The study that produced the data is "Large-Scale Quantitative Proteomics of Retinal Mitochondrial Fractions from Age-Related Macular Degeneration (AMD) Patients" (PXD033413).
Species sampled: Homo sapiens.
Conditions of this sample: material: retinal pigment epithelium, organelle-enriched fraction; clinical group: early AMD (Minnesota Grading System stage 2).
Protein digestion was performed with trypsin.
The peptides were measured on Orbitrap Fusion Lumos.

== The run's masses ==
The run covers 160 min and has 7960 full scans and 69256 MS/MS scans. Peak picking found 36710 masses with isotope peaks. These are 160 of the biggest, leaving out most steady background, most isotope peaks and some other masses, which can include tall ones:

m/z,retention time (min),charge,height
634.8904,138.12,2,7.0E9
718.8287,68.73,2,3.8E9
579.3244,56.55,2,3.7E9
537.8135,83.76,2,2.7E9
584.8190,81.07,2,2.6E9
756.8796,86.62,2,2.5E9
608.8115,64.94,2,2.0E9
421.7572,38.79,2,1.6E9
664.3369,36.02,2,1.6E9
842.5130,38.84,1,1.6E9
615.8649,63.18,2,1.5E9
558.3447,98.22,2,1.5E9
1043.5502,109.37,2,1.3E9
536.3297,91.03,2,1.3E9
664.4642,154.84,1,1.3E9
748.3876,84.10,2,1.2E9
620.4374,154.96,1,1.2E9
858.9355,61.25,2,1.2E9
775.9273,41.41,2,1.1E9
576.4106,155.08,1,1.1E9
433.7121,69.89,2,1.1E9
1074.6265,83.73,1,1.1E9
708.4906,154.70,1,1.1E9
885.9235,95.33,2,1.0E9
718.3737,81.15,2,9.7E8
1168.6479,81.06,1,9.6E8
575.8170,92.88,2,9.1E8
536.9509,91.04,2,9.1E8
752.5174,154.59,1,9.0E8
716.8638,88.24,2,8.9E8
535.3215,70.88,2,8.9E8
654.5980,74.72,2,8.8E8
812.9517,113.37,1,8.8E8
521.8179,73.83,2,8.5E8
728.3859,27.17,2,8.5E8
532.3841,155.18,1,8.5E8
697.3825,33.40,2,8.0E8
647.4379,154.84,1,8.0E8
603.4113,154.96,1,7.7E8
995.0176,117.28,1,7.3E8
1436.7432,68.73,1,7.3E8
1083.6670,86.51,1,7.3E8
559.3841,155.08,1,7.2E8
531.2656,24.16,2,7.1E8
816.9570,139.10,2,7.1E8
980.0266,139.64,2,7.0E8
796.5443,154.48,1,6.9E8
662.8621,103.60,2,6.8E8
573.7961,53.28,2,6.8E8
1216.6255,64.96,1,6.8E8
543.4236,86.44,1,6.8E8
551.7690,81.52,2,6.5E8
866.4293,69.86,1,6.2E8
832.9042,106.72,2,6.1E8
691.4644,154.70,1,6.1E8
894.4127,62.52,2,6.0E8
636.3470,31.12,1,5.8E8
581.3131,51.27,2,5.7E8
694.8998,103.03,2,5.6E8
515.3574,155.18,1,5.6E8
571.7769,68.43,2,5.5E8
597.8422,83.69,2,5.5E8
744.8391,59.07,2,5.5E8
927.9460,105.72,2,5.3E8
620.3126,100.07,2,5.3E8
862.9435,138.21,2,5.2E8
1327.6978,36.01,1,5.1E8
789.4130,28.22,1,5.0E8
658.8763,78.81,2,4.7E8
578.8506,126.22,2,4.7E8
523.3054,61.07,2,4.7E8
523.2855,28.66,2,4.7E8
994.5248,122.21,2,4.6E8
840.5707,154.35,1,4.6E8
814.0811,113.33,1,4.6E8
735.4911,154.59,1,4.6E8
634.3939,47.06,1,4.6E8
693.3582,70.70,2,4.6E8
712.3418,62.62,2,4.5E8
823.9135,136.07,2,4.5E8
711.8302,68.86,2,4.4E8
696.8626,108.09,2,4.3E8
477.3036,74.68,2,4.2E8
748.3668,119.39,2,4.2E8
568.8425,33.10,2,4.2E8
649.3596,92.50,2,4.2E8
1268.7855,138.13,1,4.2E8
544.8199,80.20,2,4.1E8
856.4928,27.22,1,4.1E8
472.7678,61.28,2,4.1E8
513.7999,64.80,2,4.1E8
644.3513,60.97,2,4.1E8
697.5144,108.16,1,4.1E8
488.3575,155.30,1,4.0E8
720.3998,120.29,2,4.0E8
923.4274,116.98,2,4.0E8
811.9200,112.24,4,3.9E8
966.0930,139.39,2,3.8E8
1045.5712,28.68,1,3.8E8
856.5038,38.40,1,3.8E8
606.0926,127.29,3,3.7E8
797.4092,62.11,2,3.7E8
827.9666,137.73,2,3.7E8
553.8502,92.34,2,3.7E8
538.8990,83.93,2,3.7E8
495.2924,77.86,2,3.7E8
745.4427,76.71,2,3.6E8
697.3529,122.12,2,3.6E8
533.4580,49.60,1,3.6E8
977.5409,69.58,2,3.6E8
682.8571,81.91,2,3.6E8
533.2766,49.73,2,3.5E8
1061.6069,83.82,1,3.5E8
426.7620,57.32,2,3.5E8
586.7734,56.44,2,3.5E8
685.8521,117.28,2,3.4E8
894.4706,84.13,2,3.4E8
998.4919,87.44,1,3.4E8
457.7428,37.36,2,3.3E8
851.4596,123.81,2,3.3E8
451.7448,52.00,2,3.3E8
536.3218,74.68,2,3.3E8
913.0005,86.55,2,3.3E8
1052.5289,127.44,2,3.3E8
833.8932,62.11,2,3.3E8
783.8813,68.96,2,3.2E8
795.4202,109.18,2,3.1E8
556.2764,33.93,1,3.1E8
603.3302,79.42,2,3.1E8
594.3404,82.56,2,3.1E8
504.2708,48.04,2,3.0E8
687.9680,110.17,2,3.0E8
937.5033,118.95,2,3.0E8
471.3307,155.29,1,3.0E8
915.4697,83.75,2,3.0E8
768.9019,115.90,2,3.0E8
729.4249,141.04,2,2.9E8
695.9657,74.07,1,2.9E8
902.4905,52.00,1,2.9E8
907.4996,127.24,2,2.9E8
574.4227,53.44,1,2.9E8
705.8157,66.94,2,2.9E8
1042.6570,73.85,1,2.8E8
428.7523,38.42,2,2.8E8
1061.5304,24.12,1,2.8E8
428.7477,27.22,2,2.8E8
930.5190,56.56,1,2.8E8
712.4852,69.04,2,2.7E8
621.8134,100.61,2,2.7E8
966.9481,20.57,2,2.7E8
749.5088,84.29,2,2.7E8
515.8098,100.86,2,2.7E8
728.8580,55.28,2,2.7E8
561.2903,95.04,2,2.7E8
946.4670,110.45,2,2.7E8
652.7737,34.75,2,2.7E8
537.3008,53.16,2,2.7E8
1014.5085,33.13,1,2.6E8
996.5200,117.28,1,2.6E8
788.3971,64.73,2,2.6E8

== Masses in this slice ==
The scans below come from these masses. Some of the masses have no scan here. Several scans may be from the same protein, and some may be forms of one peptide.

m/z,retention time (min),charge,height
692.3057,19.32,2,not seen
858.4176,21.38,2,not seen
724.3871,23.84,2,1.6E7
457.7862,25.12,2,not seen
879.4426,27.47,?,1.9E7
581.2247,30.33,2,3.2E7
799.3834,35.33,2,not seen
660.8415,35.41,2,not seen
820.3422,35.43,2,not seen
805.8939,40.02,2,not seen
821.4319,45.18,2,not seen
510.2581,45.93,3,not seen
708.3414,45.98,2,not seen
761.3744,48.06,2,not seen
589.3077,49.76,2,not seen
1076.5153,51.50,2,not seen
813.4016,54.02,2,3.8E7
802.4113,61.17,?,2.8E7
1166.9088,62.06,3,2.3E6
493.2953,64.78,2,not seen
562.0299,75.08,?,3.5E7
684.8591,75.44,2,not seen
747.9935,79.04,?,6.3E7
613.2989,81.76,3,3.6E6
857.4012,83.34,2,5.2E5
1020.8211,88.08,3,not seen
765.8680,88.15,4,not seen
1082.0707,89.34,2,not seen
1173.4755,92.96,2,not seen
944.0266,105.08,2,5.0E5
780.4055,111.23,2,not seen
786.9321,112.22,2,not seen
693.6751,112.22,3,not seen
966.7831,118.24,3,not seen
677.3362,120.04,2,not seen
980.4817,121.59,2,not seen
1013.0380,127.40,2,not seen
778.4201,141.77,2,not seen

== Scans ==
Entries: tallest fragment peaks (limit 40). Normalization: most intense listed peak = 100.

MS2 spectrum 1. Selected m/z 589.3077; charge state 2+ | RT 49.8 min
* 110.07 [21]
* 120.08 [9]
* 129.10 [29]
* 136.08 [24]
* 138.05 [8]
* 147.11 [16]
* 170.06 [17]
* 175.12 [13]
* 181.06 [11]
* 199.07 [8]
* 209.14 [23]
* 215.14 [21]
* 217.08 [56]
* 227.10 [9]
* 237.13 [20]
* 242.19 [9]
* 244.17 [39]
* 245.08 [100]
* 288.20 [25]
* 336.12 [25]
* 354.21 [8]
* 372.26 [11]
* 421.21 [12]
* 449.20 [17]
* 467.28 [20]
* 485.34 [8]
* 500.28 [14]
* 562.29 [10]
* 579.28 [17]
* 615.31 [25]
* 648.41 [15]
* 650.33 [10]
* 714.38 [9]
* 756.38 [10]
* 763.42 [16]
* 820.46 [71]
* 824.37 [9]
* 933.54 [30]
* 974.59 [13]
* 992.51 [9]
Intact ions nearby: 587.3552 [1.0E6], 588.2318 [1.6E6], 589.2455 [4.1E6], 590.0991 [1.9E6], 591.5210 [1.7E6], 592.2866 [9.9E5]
Interpretation: DELGDYLKPK (0.99)
Peak labels: 129.10 is y1-H2O; 136.08 is immonium Y; 147.11 is y1; 217.08 is a2; 242.19 is int(LK); 244.17 is y2; 245.08 is b2; 336.12 is int(GDY); 372.26 is y3; 449.20 is int(LGDY); 467.28 is y8(2+); 485.34 is y4; 648.41 is y5; 763.42 is y6; 820.46 is y7; 933.54 is y8

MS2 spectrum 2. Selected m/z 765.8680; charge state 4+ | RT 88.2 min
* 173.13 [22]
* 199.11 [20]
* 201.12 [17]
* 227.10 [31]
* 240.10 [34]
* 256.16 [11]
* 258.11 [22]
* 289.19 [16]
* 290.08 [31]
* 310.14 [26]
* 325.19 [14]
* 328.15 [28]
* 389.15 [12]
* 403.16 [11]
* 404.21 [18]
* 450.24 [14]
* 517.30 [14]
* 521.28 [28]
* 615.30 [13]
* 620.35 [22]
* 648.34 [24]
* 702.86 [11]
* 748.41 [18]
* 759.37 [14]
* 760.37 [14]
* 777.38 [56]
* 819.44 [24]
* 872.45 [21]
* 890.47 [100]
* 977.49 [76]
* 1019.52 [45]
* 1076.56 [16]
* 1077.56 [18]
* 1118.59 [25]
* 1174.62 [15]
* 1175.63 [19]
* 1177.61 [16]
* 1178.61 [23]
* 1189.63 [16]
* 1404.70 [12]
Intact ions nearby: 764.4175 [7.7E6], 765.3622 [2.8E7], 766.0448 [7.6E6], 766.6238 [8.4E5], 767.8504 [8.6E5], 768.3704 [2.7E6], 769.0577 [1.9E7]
Interpretation: EQIC[+57.0215]EVEEGDKPDVDKAVEAAQVAFQR (0.90)
Peak labels: 240.10 is b2-H2O; 258.11 is b2; 389.15 is int(C[+57.0215]EV); 403.16 is int(IC[+57.0215]E); 450.24 is y3; 521.28 is y4; 620.35 is y5; 748.41 is y6; 819.44 is y7; 872.45 is y16(2+); 1019.52 is y9; 1118.59 is y10; 1189.63 is y11

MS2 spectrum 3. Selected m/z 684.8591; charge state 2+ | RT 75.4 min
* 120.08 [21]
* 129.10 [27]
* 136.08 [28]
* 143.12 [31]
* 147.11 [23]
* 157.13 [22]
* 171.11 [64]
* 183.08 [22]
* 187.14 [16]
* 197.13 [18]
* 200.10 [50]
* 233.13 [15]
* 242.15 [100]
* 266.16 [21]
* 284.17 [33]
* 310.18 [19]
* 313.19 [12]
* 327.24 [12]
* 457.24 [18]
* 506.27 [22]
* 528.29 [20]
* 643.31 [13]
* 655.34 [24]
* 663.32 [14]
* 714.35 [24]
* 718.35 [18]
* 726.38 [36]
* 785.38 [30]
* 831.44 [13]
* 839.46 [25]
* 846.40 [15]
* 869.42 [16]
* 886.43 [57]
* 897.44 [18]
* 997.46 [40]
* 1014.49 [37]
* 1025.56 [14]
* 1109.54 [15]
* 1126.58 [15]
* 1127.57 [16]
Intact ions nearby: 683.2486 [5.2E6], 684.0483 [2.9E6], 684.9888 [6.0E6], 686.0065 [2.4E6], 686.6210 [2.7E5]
Interpretation: VAALQTAADAFYK (0.99)
Peak labels: 120.08 is immonium F; 129.10 is y1-H2O; 136.08 is immonium Y; 143.12 is a2; 147.11 is y1; 171.11 is b2; 242.15 is b3; 310.18 is y2; 457.24 is y3; 528.29 is y4; 643.31 is y5; 714.35 is y6; 785.38 is y7; 886.43 is y8; 997.46 is y9-NH3; 1014.49 is y9; 1127.57 is y10
Probable second peptide in the scan: AQIQQFHSQIAAQTSASVLAEELHK (4+, m/z 684.61): 200.10 is b2; 284.17 is y2; 313.19 is b3; 655.34 is y5; 726.38 is y6; 839.46 is y7; 1025.56 is y9

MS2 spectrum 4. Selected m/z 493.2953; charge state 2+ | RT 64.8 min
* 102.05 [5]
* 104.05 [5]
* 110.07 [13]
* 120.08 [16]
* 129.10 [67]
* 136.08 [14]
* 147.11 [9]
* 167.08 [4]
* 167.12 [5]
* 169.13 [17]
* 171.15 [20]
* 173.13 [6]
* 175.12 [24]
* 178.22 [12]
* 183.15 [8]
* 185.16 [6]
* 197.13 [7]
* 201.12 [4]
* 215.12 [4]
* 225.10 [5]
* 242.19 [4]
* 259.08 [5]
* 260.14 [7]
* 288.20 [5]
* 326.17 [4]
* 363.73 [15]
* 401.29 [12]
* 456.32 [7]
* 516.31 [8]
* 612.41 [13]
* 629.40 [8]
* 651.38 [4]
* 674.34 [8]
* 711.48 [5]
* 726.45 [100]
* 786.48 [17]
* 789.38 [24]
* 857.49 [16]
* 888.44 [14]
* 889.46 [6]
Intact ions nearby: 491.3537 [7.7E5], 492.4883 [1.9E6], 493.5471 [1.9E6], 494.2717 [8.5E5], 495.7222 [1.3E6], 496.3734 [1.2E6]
Interpretation: KMPLDILR (0.99)
Peak labels: 104.05 is immonium M; 175.12 is y1; 260.14 is b2; 288.20 is y2; 326.17 is int(PLD); 363.73 is y6(2+); 401.29 is y3; 516.31 is y4; 629.40 is y5; 726.45 is y6; 857.49 is y7

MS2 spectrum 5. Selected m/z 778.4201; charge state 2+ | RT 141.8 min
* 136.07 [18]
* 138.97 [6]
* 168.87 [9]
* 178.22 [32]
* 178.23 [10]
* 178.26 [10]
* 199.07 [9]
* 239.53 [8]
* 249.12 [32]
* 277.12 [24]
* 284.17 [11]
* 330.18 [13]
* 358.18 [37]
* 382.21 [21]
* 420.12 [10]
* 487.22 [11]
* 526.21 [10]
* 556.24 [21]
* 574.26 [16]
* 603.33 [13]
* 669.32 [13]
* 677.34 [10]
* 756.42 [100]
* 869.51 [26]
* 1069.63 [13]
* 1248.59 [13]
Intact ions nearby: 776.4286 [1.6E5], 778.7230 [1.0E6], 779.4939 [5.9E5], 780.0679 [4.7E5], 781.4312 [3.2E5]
Interpretation: [-17.0265]-QFVESLLPGNLVEK (0.90)
Peak labels: 330.18 is a3; 358.18 is b3; 382.21 is int(LPGN); 487.22 is b4; 556.24 is b5-H2O; 574.26 is b5; 669.32 is b6-H2O; 756.42 is y7; 869.51 is y8; 1069.63 is y10

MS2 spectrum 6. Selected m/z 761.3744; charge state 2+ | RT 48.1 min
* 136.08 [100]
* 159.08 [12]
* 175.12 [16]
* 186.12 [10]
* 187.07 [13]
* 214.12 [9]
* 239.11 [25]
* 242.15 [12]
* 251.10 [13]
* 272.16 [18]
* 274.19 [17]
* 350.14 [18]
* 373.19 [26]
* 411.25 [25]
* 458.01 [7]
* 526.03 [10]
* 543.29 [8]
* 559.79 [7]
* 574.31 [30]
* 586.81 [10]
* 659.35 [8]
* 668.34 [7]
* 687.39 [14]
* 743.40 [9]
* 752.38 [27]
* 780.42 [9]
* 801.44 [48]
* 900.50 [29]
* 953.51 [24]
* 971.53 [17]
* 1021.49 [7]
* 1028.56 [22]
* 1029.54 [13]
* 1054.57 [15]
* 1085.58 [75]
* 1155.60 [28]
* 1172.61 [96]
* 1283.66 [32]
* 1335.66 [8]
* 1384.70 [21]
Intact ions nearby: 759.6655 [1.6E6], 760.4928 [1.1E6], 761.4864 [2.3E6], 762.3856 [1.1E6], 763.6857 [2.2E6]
Interpretation: DAYSGGAVNLYHVR (0.99)
Peak labels: 136.08 is immonium Y; 159.08 is a2; 175.12 is y1; 186.12 is int(VN-CO); 187.07 is b2; 214.12 is int(VN); 251.10 is int(YS); 274.19 is y2; 350.14 is b3; 411.25 is y3; 543.29 is y10(2+); 574.31 is y4; 586.81 is y11(2+); 659.35 is y12-H2O(2+); 668.34 is y12(2+); 687.39 is y5; 801.44 is y6; 900.50 is y7; 971.53 is y8; 1028.56 is y9; 1085.58 is y10; 1155.60 is y11-NH3; 1172.61 is y11; 1335.66 is y12

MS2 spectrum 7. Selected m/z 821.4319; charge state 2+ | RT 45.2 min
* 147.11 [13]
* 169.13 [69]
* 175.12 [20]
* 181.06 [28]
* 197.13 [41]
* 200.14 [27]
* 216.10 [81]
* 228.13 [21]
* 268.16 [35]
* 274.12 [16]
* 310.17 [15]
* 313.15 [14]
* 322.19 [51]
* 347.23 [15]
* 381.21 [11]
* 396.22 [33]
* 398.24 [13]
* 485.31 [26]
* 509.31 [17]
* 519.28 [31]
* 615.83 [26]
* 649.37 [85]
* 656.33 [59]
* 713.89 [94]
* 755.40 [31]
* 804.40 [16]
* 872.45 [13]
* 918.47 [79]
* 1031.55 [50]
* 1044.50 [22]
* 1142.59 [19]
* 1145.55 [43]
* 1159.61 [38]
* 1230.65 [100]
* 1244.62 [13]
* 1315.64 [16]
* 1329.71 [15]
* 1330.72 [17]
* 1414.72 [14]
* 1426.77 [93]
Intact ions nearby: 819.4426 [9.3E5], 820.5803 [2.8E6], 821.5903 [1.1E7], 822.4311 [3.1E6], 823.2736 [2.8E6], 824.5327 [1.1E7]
Interpretation: SQPVAQIYVHGDSLK (0.99)
Peak labels: 147.11 is y1; 169.13 is int(PV-CO); 197.13 is int(PV); 216.10 is b2; 268.16 is int(PVA); 313.15 is b3; 347.23 is y3; 396.22 is int(QPVA); 509.31 is int(PVAQI); 519.28 is y5; 615.83 is y11(2+); 656.33 is y6; 713.89 is y13(2+); 755.40 is y7; 918.47 is y8; 1031.55 is y9; 1142.59 is y10-NH3; 1159.61 is y10; 1230.65 is y11; 1329.71 is y12; 1330.72 is y12 isotope; 1426.77 is y13
Probable second peptide in the scan: QVVAVTGDGTNDGPALK (2+, m/z 821.42): 228.13 is b2; 398.24 is b4; 485.31 is y5; 872.45 is y9; 1044.50 is y11; 1145.55 is y12; 1315.64 is y14; 1414.72 is y15

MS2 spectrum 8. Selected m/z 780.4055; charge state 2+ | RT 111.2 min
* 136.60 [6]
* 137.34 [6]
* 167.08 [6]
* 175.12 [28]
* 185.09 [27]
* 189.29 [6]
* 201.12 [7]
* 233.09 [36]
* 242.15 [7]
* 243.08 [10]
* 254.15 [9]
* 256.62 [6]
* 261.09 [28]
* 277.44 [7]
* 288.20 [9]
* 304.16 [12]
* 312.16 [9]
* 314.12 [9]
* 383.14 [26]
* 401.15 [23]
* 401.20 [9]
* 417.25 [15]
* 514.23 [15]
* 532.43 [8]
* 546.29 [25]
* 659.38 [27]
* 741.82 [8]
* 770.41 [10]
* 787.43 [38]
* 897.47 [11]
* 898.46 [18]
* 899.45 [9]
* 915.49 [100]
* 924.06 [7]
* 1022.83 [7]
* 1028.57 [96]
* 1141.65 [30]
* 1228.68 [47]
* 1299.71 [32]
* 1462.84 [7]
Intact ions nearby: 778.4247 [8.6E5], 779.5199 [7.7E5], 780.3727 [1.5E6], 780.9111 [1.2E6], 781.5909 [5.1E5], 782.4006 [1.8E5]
Interpretation: EMASLLQQIEIER (0.99)
Peak labels: 175.12 is y1; 201.12 is int(SL); 233.09 is a2; 243.08 is b2-H2O; 261.09 is b2; 304.16 is y2; 314.12 is b3-H2O; 401.15 is b4-H2O; 417.25 is y3; 514.23 is b5-H2O; 546.29 is y4; 659.38 is y5; 770.41 is y6-NH3; 787.43 is y6; 897.47 is y7-H2O; 898.46 is y7-NH3; 915.49 is y7; 1028.57 is y8; 1141.65 is y9; 1228.68 is y10; 1299.71 is y11

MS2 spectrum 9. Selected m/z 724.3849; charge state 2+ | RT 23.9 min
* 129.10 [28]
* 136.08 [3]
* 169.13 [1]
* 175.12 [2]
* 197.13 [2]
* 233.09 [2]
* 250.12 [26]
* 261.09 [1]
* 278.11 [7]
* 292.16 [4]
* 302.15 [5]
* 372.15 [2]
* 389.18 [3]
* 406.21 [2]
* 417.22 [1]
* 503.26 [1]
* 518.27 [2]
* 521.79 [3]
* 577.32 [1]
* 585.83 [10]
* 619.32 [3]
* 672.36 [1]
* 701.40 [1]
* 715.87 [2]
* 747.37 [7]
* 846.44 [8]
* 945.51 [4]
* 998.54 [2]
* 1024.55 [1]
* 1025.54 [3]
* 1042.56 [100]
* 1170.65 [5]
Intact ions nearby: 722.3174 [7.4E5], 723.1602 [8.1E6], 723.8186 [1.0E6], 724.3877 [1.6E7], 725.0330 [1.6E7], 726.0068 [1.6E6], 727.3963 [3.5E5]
Interpretation: NYKPVVQTTGNAR (0.99)
Peak labels: 136.08 is immonium Y; 169.13 is int(PV-CO); 175.12 is y1; 197.13 is int(PV); 250.12 is a2; 261.09 is b2-NH3; 278.11 is b2; 292.16 is int(YK); 389.18 is b3-NH3; 406.21 is b3; 417.22 is y4; 503.26 is b4; 518.27 is y5; 521.79 is y10(2+); 577.32 is y11-NH3(2+); 585.83 is y11(2+); 619.32 is y6; 701.40 is b6; 715.87 is parent-NH3(2+); 747.37 is y7; 846.44 is y8; 945.51 is y9; 1024.55 is y10-H2O; 1025.54 is y10-NH3; 1042.56 is y10; 1170.65 is y11

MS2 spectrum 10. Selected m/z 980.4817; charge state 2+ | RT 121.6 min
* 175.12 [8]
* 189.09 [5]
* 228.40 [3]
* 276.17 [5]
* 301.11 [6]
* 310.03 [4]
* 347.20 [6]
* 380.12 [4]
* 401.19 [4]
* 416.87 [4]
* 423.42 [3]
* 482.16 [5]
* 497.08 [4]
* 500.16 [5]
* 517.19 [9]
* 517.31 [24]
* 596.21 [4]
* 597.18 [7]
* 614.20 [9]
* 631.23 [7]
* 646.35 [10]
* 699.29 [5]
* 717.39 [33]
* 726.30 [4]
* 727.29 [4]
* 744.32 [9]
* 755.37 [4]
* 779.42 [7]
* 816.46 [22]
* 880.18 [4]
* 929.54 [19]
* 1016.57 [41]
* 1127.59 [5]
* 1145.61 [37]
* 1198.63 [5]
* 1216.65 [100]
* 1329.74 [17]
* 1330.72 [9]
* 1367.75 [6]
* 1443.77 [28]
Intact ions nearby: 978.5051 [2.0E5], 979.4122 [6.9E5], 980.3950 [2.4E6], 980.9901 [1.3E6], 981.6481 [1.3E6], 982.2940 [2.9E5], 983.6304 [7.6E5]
Interpretation: DTNGENIAESLVAEGLATR (0.99)
Peak labels: 175.12 is y1; 189.09 is a2; 276.17 is y2; 301.11 is int(NGE); 347.20 is y3; 500.16 is b5-NH3; 517.19 is b5; 517.31 is y5; 614.20 is b6-NH3; 631.23 is b6; 646.35 is y6; 717.39 is y7; 726.30 is b7-H2O; 727.29 is b7-NH3; 744.32 is b7; 816.46 is y8; 929.54 is y9; 1016.57 is y10; 1127.59 is y11-H2O; 1145.61 is y11; 1198.63 is y12-H2O; 1216.65 is y12; 1329.74 is y13; 1443.77 is y14

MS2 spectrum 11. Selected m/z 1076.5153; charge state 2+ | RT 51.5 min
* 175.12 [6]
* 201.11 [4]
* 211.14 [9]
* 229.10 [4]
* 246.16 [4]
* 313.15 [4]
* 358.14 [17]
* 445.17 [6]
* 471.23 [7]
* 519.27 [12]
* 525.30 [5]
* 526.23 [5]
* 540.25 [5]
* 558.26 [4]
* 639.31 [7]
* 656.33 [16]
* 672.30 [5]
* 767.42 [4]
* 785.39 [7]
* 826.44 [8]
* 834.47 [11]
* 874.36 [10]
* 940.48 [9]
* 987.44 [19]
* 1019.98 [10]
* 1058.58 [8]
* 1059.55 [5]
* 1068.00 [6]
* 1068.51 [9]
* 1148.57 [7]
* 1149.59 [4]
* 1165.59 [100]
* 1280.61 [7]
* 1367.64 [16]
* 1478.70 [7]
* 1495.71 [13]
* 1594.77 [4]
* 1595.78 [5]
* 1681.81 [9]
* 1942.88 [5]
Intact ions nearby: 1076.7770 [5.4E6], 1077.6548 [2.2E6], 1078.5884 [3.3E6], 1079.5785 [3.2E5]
Interpretation: IPMESVQSDPQNGIHC[+57.0215]IAR (0.99)
Peak labels: 175.12 is y1; 201.11 is int(PM-CO); 211.14 is b2; 229.10 is int(PM); 246.16 is y2; 358.14 is int(PME); 445.17 is int(PMES); 471.23 is b4; 519.27 is y4; 540.25 is b5-H2O; 558.26 is b5; 639.31 is b6-H2O; 656.33 is y5; 672.30 is int(PMESVQ); 785.39 is b7; 826.44 is y7; 940.48 is y8; 987.44 is b9; 1019.98 is y18(2+); 1068.00 is parent-NH3(2+); 1068.51 is parent-NH3(2+) isotope; 1148.57 is y10-NH3; 1165.59 is y10; 1280.61 is y11; 1367.64 is y12; 1478.70 is b14-H2O; 1495.71 is y13; 1594.77 is y14; 1595.78 is y14 isotope; 1681.81 is y15

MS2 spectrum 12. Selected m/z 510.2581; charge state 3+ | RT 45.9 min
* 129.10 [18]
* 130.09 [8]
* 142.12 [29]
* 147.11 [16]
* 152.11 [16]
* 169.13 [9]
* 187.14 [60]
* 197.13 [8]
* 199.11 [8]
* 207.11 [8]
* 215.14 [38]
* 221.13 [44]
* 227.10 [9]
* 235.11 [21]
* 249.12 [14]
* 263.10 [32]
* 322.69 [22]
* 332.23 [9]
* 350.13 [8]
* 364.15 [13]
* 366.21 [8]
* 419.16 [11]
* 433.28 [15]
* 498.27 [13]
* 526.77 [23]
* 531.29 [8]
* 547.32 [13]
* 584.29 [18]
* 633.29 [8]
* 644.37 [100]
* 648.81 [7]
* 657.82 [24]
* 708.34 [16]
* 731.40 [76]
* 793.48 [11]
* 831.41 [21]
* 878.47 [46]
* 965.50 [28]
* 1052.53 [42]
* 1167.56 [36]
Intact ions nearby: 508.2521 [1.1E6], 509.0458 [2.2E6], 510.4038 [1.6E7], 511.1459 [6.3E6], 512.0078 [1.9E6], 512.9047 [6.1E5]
Interpretation: LTFDSSFSPNTGKK (0.99)
Peak labels: 129.10 is y1-H2O; 130.09 is y1-NH3; 147.11 is y1; 187.14 is a2; 197.13 is b2-H2O; 207.11 is int(SF-CO); 215.14 is b2; 221.13 is int(TF-CO); 235.11 is int(SF); 249.12 is int(TF); 263.10 is int(FD); 322.69 is y6(2+); 332.23 is y3; 350.13 is int(FDS); 364.15 is int(TFD); 366.21 is y7(2+); 433.28 is y4; 498.27 is int(PNTGK); 526.77 is y10(2+); 547.32 is y5; 584.29 is y11(2+); 633.29 is b6-H2O; 644.37 is y6; 648.81 is y12-H2O(2+); 657.82 is y12(2+); 708.34 is y13(2+); 731.40 is y7; 878.47 is y8; 965.50 is y9; 1052.53 is y10; 1167.56 is y11

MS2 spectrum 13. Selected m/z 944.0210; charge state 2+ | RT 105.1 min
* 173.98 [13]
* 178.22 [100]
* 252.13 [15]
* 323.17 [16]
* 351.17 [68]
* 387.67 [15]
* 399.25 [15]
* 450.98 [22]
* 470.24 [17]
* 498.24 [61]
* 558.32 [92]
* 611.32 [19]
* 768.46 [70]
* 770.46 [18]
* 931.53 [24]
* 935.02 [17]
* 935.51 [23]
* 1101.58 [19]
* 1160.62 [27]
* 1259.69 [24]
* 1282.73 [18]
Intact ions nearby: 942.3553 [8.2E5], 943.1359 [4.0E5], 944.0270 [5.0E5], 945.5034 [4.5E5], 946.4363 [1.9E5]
Interpretation: QPAAFIVTQYPLPNTVK (0.90)
Peak labels: 351.17 is b4-NH3; 498.24 is b5-NH3; 558.32 is y5; 611.32 is b6-NH3; 768.46 is y7; 931.53 is y8; 935.02 is parent-H2O(2+); 935.51 is parent-NH3(2+); 1101.58 is b10-H2O; 1160.62 is y10; 1259.69 is y11

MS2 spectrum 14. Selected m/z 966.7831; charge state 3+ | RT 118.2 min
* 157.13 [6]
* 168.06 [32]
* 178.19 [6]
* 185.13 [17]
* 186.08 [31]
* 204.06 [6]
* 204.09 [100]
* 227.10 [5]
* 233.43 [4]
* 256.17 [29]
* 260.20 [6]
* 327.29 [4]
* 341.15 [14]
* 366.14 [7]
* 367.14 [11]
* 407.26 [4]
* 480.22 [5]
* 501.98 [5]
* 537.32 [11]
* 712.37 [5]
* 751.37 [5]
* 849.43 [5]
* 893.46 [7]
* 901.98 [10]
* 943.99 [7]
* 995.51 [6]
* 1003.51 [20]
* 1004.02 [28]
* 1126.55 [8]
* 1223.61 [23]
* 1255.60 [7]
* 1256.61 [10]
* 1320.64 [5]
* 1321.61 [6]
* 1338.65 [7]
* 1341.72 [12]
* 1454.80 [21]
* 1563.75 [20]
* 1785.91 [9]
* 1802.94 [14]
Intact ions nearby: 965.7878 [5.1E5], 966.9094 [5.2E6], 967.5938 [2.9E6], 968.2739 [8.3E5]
Interpretation: LSALDNLLN[+1095.3966]HSSMFLK (0.90)
Peak labels: 157.13 is int(AL-CO); 168.06 is HexNAc-2H2O oxonium; 185.13 is int(AL); 186.08 is HexNAc-H2O oxonium; 204.09 is HexNAc oxonium; 260.20 is y2; 366.14 is HexHexNAc oxonium; 407.26 is y3; 712.37 is y6; 849.43 is y7; 901.98 is Y0(2+); 1003.51 is Y1(2+); 1004.02 is Y1(2+) isotope; 1802.94 is Y0

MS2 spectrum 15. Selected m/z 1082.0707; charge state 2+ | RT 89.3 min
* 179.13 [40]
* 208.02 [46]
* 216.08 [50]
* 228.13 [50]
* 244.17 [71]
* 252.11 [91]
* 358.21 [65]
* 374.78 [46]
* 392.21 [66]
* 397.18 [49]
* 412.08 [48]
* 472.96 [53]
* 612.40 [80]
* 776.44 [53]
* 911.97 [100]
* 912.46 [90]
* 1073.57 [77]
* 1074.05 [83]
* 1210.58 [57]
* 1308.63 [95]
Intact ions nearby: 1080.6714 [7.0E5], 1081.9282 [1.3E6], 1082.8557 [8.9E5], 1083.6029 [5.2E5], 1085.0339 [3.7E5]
Interpretation: HNLGLQLSVETLDGQSINPK (0.60) or another sequence or form (0.40)
Peak labels: 244.17 is y2; 252.11 is b2; 358.21 is y3; 776.44 is b7; 1073.57 is parent-NH3(2+)

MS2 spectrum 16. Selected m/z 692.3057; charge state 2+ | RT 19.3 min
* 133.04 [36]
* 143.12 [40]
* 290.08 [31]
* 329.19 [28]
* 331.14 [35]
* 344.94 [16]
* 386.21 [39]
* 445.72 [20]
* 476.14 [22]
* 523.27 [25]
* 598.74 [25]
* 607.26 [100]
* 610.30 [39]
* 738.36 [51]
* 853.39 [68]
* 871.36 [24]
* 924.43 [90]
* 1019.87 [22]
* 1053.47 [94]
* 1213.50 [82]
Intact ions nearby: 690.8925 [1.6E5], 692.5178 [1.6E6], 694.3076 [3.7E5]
Interpretation: AVC[+57.0215]EADQSHGGPR (0.99)
Peak labels: 133.04 is immonium C(cam); 143.12 is a2; 290.08 is int(C[+57.0215]E); 329.19 is y3; 331.14 is b3; 386.21 is y4; 476.14 is int(C[+57.0215]EAD); 523.27 is y5; 598.74 is y11-NH3(2+); 607.26 is y11(2+); 610.30 is y6; 738.36 is y7; 853.39 is y8; 924.43 is y9; 1053.47 is y10; 1213.50 is y11

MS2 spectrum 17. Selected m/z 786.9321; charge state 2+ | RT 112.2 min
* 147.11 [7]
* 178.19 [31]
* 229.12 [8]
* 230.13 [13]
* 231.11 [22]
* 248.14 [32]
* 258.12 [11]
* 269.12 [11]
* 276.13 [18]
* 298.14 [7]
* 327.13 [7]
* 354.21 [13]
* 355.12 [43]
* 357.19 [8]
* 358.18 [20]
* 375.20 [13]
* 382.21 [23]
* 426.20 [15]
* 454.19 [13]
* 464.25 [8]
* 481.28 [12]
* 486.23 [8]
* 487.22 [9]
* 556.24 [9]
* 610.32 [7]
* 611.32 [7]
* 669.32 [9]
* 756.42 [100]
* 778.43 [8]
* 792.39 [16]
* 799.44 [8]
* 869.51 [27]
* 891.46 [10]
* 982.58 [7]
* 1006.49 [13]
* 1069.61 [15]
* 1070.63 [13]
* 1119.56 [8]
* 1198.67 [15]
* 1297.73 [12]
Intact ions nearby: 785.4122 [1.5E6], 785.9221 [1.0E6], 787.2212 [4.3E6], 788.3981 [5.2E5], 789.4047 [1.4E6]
Against scan 5, the neutral mass is about 17.02 Da heavier. Recurring here: scan 5's y7, y8 and y10. Moved by the same mass: that scan's b3 to 375.20.
Interpretation: QFVESLLPGNLVEK (0.99)
Peak labels: 147.11 is y1; 229.12 is int(VE); 248.14 is a2; 258.12 is b2-H2O; 269.12 is int(PGN); 276.13 is b2; 357.19 is b3-H2O; 358.18 is b3-NH3; 375.20 is b3; 382.21 is int(LPGN); 481.28 is int(PGNLV); 486.23 is b4-H2O; 487.22 is b4-NH3; 756.42 is y7; 778.43 is parent-NH3(2+); 799.44 is b7-H2O; 869.51 is y8; 982.58 is y9; 1069.61 is y10; 1198.67 is b11; 1297.73 is b12

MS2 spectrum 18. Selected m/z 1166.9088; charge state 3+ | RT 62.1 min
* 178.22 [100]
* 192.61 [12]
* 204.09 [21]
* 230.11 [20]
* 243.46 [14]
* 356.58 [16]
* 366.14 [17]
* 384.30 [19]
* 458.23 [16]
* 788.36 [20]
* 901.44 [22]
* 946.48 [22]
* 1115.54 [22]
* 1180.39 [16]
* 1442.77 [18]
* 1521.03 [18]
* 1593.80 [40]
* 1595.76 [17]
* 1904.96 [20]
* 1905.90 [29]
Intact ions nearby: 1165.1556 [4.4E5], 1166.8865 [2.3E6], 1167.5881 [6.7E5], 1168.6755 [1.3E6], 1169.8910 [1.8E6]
Interpretation: not identified

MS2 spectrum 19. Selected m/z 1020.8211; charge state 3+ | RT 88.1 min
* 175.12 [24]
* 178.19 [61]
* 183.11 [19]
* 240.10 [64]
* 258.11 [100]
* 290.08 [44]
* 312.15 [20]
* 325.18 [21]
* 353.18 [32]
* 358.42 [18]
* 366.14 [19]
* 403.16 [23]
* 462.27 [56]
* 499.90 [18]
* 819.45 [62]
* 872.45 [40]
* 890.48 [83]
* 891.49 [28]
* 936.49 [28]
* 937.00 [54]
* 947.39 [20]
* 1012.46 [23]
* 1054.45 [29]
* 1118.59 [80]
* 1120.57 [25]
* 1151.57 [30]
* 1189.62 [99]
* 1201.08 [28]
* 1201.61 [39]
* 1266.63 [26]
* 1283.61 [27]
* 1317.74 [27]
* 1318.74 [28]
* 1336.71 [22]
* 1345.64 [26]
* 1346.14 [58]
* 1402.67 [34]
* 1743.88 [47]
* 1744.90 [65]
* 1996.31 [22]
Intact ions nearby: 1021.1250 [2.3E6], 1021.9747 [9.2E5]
Same neutral mass as scan 2, at another charge and at about the same time. The peaks in common include that scan's b2, y7, y10, y11 and y16(2+).
Interpretation: EQIC[+57.0215]EVEEGDKPDVDKAVEAAQVAFQR (0.90)
Peak labels: 175.12 is y1; 240.10 is b2-H2O; 258.11 is b2; 290.08 is int(C[+57.0215]E); 312.15 is int(PDV); 353.18 is b3-H2O; 403.16 is int(IC[+57.0215]E); 819.45 is y7; 872.45 is y16(2+); 890.48 is y8; 936.49 is y17(2+); 1012.46 is b18-H2O(2+); 1118.59 is y10; 1151.57 is y21(2+); 1189.62 is y11; 1201.08 is y22(2+); 1317.74 is y12; 1318.74 is y12 isotope; 1345.64 is y24(2+); 1346.14 is y24(2+) isotope; 1743.88 is y16; 1744.90 is y16 isotope

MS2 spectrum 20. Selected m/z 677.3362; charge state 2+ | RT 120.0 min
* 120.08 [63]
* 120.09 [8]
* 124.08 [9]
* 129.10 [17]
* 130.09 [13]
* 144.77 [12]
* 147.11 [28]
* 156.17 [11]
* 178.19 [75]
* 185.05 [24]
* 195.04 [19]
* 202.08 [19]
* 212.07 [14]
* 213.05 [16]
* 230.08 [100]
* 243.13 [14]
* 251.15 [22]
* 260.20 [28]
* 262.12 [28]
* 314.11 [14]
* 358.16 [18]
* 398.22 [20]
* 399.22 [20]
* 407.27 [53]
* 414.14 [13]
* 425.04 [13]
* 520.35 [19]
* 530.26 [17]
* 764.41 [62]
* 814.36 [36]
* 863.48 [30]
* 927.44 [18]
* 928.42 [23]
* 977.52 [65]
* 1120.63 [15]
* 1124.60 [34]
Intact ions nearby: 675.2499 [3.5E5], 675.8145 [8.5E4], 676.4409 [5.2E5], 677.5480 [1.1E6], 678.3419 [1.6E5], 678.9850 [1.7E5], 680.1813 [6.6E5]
Interpretation: DNFNVDEIFLK (0.99)
Peak labels: 120.08 is immonium F; 129.10 is y1-H2O; 130.09 is y1-NH3; 147.11 is y1; 202.08 is a2; 212.07 is b2-H2O; 213.05 is b2-NH3; 230.08 is b2; 243.13 is int(EI); 260.20 is y2; 262.12 is int(NF); 358.16 is int(DEI); 407.27 is y3; 520.35 is y4; 764.41 is y6; 863.48 is y7; 977.52 is y8; 1124.60 is y9

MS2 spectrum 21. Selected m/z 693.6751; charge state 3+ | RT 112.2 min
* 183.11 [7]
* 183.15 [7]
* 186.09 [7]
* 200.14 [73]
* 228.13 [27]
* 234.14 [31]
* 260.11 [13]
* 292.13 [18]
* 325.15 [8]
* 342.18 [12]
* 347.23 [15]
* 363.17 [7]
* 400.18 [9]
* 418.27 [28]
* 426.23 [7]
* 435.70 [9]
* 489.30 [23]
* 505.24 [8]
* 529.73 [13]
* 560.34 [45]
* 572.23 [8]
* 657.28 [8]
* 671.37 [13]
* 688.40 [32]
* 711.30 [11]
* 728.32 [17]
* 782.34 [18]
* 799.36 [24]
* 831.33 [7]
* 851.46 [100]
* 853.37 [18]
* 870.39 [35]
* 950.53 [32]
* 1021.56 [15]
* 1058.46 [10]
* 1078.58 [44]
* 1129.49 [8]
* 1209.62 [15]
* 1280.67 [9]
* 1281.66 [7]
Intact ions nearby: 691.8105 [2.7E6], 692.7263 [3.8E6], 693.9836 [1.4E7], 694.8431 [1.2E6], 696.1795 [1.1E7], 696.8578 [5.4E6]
Interpretation: NINADEAAAMGAVYQAAALSK (0.99)
Peak labels: 186.09 is int(NA); 200.14 is a2; 228.13 is b2; 234.14 is y2; 260.11 is int(AMG); 292.13 is int(YQ); 325.15 is b3-NH3; 342.18 is b3; 347.23 is y3; 363.17 is int(YQA); 418.27 is y4; 426.23 is y8(2+); 489.30 is y5; 560.34 is y6; 657.28 is b6; 671.37 is y7-NH3; 688.40 is y7; 711.30 is b7-NH3; 728.32 is b7; 782.34 is b8-NH3; 799.36 is b8; 851.46 is y8; 853.37 is b9-NH3; 870.39 is b9; 950.53 is y9; 1021.56 is y10; 1058.46 is b11; 1078.58 is y11; 1129.49 is b12; 1209.62 is y12; 1280.67 is y13

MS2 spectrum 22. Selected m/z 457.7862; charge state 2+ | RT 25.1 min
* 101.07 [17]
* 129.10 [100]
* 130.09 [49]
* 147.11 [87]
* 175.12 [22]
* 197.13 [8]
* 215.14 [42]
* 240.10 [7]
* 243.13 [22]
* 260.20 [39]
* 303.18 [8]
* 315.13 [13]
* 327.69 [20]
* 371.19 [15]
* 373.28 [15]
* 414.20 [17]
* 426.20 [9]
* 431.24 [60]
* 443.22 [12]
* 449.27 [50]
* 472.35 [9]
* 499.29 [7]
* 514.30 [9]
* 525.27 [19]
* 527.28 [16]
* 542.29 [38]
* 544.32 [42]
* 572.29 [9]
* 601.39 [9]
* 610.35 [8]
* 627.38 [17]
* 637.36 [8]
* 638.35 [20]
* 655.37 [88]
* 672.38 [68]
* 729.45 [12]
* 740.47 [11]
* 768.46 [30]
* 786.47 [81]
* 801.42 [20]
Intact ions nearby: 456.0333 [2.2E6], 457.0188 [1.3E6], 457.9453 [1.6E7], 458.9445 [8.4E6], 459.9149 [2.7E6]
Interpretation: KGQEVLIK (0.99)
Peak labels: 101.07 is immonium Q; 129.10 is y1-H2O; 130.09 is y1-NH3; 147.11 is y1; 260.20 is y2; 315.13 is int(GQE); 373.28 is y3; 414.20 is int(GQEV); 426.20 is b4-NH3; 443.22 is b4; 449.27 is parent-NH3(2+); 472.35 is y4; 514.30 is a5; 525.27 is b5-NH3; 542.29 is b5; 601.39 is y5; 627.38 is a6; 637.36 is b6-H2O; 638.35 is b6-NH3; 655.37 is b6; 729.45 is y6; 740.47 is a7; 768.46 is b7; 786.47 is y7

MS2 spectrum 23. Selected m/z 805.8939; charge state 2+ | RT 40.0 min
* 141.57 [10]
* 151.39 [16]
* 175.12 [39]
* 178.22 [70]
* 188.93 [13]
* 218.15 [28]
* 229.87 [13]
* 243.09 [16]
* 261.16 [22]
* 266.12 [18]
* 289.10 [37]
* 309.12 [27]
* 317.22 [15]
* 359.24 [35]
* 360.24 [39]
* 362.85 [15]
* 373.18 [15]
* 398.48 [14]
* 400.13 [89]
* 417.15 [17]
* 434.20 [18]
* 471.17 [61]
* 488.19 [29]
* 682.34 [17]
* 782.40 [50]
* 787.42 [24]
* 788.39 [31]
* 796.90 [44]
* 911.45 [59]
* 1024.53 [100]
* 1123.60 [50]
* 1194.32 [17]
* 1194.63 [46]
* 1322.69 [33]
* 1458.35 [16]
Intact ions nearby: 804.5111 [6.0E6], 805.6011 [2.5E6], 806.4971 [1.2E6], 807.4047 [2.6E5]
Interpretation: QC[+57.0215]QAVIESSYQVAK (0.99)
Peak labels: 218.15 is y2; 289.10 is b2; 317.22 is y3; 400.13 is b3-NH3; 417.15 is b3; 471.17 is b4-NH3; 488.19 is b4; 682.34 is b6-H2O; 782.40 is y7; 796.90 is parent-H2O(2+); 911.45 is y8; 1024.53 is y9; 1123.60 is y10; 1194.63 is y11; 1322.69 is y12

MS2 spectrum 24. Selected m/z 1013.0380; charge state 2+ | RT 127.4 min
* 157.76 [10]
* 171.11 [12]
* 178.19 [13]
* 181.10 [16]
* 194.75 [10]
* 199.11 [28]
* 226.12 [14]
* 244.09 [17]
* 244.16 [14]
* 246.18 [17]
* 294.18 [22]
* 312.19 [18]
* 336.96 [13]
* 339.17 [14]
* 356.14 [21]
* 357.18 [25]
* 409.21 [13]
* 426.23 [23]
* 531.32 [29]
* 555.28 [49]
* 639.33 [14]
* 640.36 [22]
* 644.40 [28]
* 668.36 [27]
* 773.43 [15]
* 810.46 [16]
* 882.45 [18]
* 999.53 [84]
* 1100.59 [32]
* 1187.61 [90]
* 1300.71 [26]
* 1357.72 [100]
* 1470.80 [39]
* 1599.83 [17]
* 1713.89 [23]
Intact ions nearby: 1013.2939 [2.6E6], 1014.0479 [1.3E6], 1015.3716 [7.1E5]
Interpretation: PTLNELGISTPEELGLDKV (0.99)
Peak labels: 171.11 is a2; 181.10 is b2-H2O; 199.11 is b2; 244.09 is int(NE); 246.18 is y2; 294.18 is b3-H2O; 312.19 is b3; 339.17 is int(LNE-H2O); 356.14 is int(PEE); 357.18 is int(LNE); 409.21 is b4-NH3; 426.23 is b4; 531.32 is y5; 555.28 is b5; 640.36 is a6; 644.40 is y6; 668.36 is b6; 999.53 is y9; 1100.59 is y10; 1187.61 is y11; 1300.71 is y12; 1357.72 is y13; 1470.80 is y14; 1599.83 is y15; 1713.89 is y16

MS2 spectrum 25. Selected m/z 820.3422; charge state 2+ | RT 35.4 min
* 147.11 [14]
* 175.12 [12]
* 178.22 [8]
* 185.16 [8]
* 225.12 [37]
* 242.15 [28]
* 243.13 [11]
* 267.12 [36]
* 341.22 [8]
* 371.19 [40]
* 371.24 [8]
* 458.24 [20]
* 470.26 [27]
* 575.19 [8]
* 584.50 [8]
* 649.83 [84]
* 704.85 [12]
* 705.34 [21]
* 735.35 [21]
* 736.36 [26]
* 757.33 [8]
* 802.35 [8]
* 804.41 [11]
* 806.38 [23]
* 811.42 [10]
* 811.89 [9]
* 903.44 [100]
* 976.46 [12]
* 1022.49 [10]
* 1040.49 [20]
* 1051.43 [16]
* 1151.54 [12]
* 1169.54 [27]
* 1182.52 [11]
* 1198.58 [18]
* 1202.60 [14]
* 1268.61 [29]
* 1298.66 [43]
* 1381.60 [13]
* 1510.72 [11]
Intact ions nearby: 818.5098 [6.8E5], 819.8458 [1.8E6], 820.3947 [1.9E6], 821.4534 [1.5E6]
Interpretation: no confident match

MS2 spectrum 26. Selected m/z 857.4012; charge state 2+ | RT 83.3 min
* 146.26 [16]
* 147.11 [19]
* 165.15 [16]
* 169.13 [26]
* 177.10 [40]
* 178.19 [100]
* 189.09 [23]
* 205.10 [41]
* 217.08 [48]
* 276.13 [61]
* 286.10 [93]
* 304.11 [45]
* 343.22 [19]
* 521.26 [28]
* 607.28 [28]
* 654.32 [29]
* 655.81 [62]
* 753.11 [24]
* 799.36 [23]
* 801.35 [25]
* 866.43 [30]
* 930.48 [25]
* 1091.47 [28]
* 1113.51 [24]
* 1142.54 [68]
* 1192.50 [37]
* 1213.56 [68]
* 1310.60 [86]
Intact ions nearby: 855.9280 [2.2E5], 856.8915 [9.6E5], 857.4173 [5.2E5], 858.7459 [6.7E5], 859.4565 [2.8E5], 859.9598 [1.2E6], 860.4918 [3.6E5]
Interpretation: ESVNAAFEMTLTEGSK (0.90)
Peak labels: 147.11 is y1; 189.09 is a2; 217.08 is b2; 521.26 is y5; 607.28 is y11(2+); 866.43 is y8; 1142.54 is y10; 1213.56 is y11

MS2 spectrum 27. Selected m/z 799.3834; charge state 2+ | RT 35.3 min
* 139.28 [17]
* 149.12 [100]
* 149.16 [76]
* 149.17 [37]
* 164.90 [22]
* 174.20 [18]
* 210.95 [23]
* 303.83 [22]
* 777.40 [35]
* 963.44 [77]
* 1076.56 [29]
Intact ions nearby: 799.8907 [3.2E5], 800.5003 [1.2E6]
Interpretation: RGIEGTYADLC[+57.0215]TNK (0.60) or another sequence or form (0.40)
Peak labels: 777.40 is b7; 963.44 is b9; 1076.56 is b10

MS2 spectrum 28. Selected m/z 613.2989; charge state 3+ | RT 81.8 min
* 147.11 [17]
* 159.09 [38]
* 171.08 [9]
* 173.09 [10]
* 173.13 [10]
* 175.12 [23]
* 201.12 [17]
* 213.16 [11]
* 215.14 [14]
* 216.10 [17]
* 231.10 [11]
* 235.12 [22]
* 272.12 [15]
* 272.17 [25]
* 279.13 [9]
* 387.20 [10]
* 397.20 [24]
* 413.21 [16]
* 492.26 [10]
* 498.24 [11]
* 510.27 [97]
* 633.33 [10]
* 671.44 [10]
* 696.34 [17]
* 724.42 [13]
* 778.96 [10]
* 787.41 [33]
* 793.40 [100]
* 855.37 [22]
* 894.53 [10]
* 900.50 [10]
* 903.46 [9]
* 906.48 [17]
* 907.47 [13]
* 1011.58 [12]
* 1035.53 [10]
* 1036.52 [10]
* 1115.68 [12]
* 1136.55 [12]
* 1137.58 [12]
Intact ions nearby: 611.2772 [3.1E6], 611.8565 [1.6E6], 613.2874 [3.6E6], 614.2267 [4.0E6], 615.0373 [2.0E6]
Interpretation: SGAQATWTELPWPHEK (0.99)
Peak labels: 147.11 is y1; 159.09 is immonium W; 173.09 is int(AT); 216.10 is b3; 231.10 is int(TE); 235.12 is int(PH); 397.20 is y6(2+); 413.21 is y3; 492.26 is y4-H2O; 510.27 is y4; 696.34 is y5; 793.40 is y6; 906.48 is y7; 1035.53 is y8

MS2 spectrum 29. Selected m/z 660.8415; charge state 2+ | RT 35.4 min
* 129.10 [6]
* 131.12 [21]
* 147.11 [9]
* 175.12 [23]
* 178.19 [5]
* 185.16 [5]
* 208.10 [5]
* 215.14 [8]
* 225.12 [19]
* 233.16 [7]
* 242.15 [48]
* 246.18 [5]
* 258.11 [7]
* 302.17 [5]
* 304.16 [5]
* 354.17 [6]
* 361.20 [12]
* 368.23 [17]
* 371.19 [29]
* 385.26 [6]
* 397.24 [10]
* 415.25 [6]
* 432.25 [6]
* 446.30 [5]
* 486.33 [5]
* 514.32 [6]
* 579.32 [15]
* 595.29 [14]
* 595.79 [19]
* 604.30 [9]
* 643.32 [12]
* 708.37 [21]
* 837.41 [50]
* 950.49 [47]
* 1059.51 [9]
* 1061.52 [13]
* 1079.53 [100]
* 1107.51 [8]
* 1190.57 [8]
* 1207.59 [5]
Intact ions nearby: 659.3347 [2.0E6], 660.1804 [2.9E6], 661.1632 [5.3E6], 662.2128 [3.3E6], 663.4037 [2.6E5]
Interpretation: LQEIEEFKER (0.99)
Peak labels: 175.12 is y1; 225.12 is b2-NH3; 242.15 is b2; 258.11 is int(QE); 304.16 is y2; 354.17 is b3-NH3; 371.19 is b3; 432.25 is y3; 579.32 is y4; 595.29 is y9-H2O(2+); 595.79 is y9-NH3(2+); 604.30 is y9(2+); 708.37 is y5; 837.41 is y6; 950.49 is y7; 1061.52 is y8-H2O; 1079.53 is y8; 1190.57 is y9-NH3; 1207.59 is y9

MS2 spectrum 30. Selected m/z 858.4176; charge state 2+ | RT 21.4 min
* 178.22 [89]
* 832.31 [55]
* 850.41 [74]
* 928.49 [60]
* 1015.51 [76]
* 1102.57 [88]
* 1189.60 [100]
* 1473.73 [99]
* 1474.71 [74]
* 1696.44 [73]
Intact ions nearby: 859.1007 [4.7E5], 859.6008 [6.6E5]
Interpretation: NQGGGLSSSGAGEGQGPKK (0.90)
Peak labels: 928.49 is y10; 1015.51 is y11; 1102.57 is y12; 1189.60 is y13; 1473.73 is y17

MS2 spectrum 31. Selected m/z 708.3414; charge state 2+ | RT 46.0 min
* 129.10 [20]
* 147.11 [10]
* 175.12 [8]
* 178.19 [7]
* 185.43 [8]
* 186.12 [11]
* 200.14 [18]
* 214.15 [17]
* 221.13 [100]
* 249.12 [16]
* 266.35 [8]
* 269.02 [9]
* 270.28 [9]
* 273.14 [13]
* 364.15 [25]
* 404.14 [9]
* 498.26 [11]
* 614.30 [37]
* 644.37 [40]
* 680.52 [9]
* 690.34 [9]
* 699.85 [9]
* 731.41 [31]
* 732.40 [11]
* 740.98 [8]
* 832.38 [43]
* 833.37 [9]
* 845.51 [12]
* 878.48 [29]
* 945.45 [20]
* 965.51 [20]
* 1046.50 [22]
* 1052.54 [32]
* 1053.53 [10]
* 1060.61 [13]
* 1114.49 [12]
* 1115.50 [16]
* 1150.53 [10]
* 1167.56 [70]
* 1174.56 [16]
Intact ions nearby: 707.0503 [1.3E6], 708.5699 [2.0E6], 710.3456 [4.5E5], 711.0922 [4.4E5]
Relative to scan 12, this peptide measures about 113.08 Da lighter. The peaks in common include scan 12's y1, y6, y7, y8, y9, y10 and y11.
Interpretation: TFDSSFSPNTGKK (0.99)
Peak labels: 129.10 is y1-H2O; 147.11 is y1; 186.12 is int(GK); 221.13 is a2; 249.12 is b2; 364.15 is b3; 498.26 is int(PNTGK); 644.37 is y6; 731.41 is y7; 878.48 is y8; 965.51 is y9; 1052.54 is y10; 1150.53 is y11-NH3; 1167.56 is y11

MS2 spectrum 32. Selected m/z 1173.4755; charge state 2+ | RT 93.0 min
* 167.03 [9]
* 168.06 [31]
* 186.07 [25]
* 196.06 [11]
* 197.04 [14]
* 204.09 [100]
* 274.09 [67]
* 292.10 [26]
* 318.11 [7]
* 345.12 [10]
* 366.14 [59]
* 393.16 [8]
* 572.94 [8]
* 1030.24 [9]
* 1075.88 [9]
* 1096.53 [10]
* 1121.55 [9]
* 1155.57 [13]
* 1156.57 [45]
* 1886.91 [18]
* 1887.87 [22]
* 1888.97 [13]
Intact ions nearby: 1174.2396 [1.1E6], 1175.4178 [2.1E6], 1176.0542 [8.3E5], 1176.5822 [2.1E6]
Interpretation: no confident match

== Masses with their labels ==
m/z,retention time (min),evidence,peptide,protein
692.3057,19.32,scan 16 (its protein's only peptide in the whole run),AVC[+57.0215]EADQSHGGPR,TRAFD1 (rests on one peptide)
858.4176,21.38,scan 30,NQGGGLSSSGAGEGQGPKK,EPRS1
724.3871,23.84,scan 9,NYKPVVQTTGNAR,NCEH1
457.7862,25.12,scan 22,KGQEVLIK,ACAD11
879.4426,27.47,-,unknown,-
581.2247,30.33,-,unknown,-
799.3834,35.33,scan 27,RGIEGTYADLC[+57.0215]TNK (uncertain),"ACSL6, if the peptide is right"
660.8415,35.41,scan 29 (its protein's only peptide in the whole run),LQEIEEFKER,PET100 (rests on one peptide)
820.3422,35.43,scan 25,unknown,-
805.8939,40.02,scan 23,QC[+57.0215]QAVIESSYQVAK,CPT1B
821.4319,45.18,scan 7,SQPVAQIYVHGDSLK,ACSL6
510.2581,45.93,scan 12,LTFDSSFSPNTGKK,VDAC1
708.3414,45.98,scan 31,TFDSSFSPNTGKK,VDAC1
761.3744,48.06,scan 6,DAYSGGAVNLYHVR,PSMB5
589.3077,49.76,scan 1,DELGDYLKPK,MRPL46
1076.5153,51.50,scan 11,IPMESVQSDPQNGIHC[+57.0215]IAR,SLC4A5
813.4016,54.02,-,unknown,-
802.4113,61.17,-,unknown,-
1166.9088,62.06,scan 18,unknown,-
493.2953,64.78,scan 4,KMPLDILR,RAB12
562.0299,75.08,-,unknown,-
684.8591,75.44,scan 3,VAALQTAADAFYK,VPS16
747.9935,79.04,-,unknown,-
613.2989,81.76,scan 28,SGAQATWTELPWPHEK,HPX
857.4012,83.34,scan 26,ESVNAAFEMTLTEGSK,ECHS1
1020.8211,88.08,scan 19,EQIC[+57.0215]EVEEGDKPDVDKAVEAAQVAFQR,ALDH1A3
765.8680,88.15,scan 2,EQIC[+57.0215]EVEEGDKPDVDKAVEAAQVAFQR,ALDH1A3
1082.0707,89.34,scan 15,HNLGLQLSVETLDGQSINPK (uncertain),"BMP7, if the peptide is right"
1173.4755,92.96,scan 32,unknown,-
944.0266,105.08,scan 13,QPAAFIVTQYPLPNTVK,PTPRK
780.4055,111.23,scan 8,EMASLLQQIEIER,MRPL46
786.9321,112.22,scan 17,QFVESLLPGNLVEK,DNAJC16
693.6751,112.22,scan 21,NINADEAAAMGAVYQAAALSK,HYOU1
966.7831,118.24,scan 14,LSALDNLLN[+1095.3966]HSSMFLK,HYOU1
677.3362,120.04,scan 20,DNFNVDEIFLK,RAB12
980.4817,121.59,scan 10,DTNGENIAESLVAEGLATR,SND1
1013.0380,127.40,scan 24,PTLNELGISTPEELGLDKV,COX5A
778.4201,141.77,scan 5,[-17.0265]-QFVESLLPGNLVEK,DNAJC16

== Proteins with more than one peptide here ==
- Scans 1 and 8: 2 peptides of Large ribosomal subunit protein mL46 (MRPL46, Q9H2W6). These scans cover residues 69-81 and 258-267 of its 279 residues.
- Scans 4 and 20: 2 peptides of Ras-related protein Rab-12 (RAB12, Q6IQ22). These scans cover residues 189-199 and 207-214 of its 244 residues.
- Scans 12 and 31: 2 peptides of Non-selective voltage-gated ion channel VDAC1 (VDAC1, P21796). These scans cover residues 97-110 of its 283 residues.
- Scans 14 and 21: 2 peptides of Hypoxia up-regulated protein 1 (HYOU1, Q9Y4L1). These scans cover residues 408-428 and 822-837 of its 999 residues.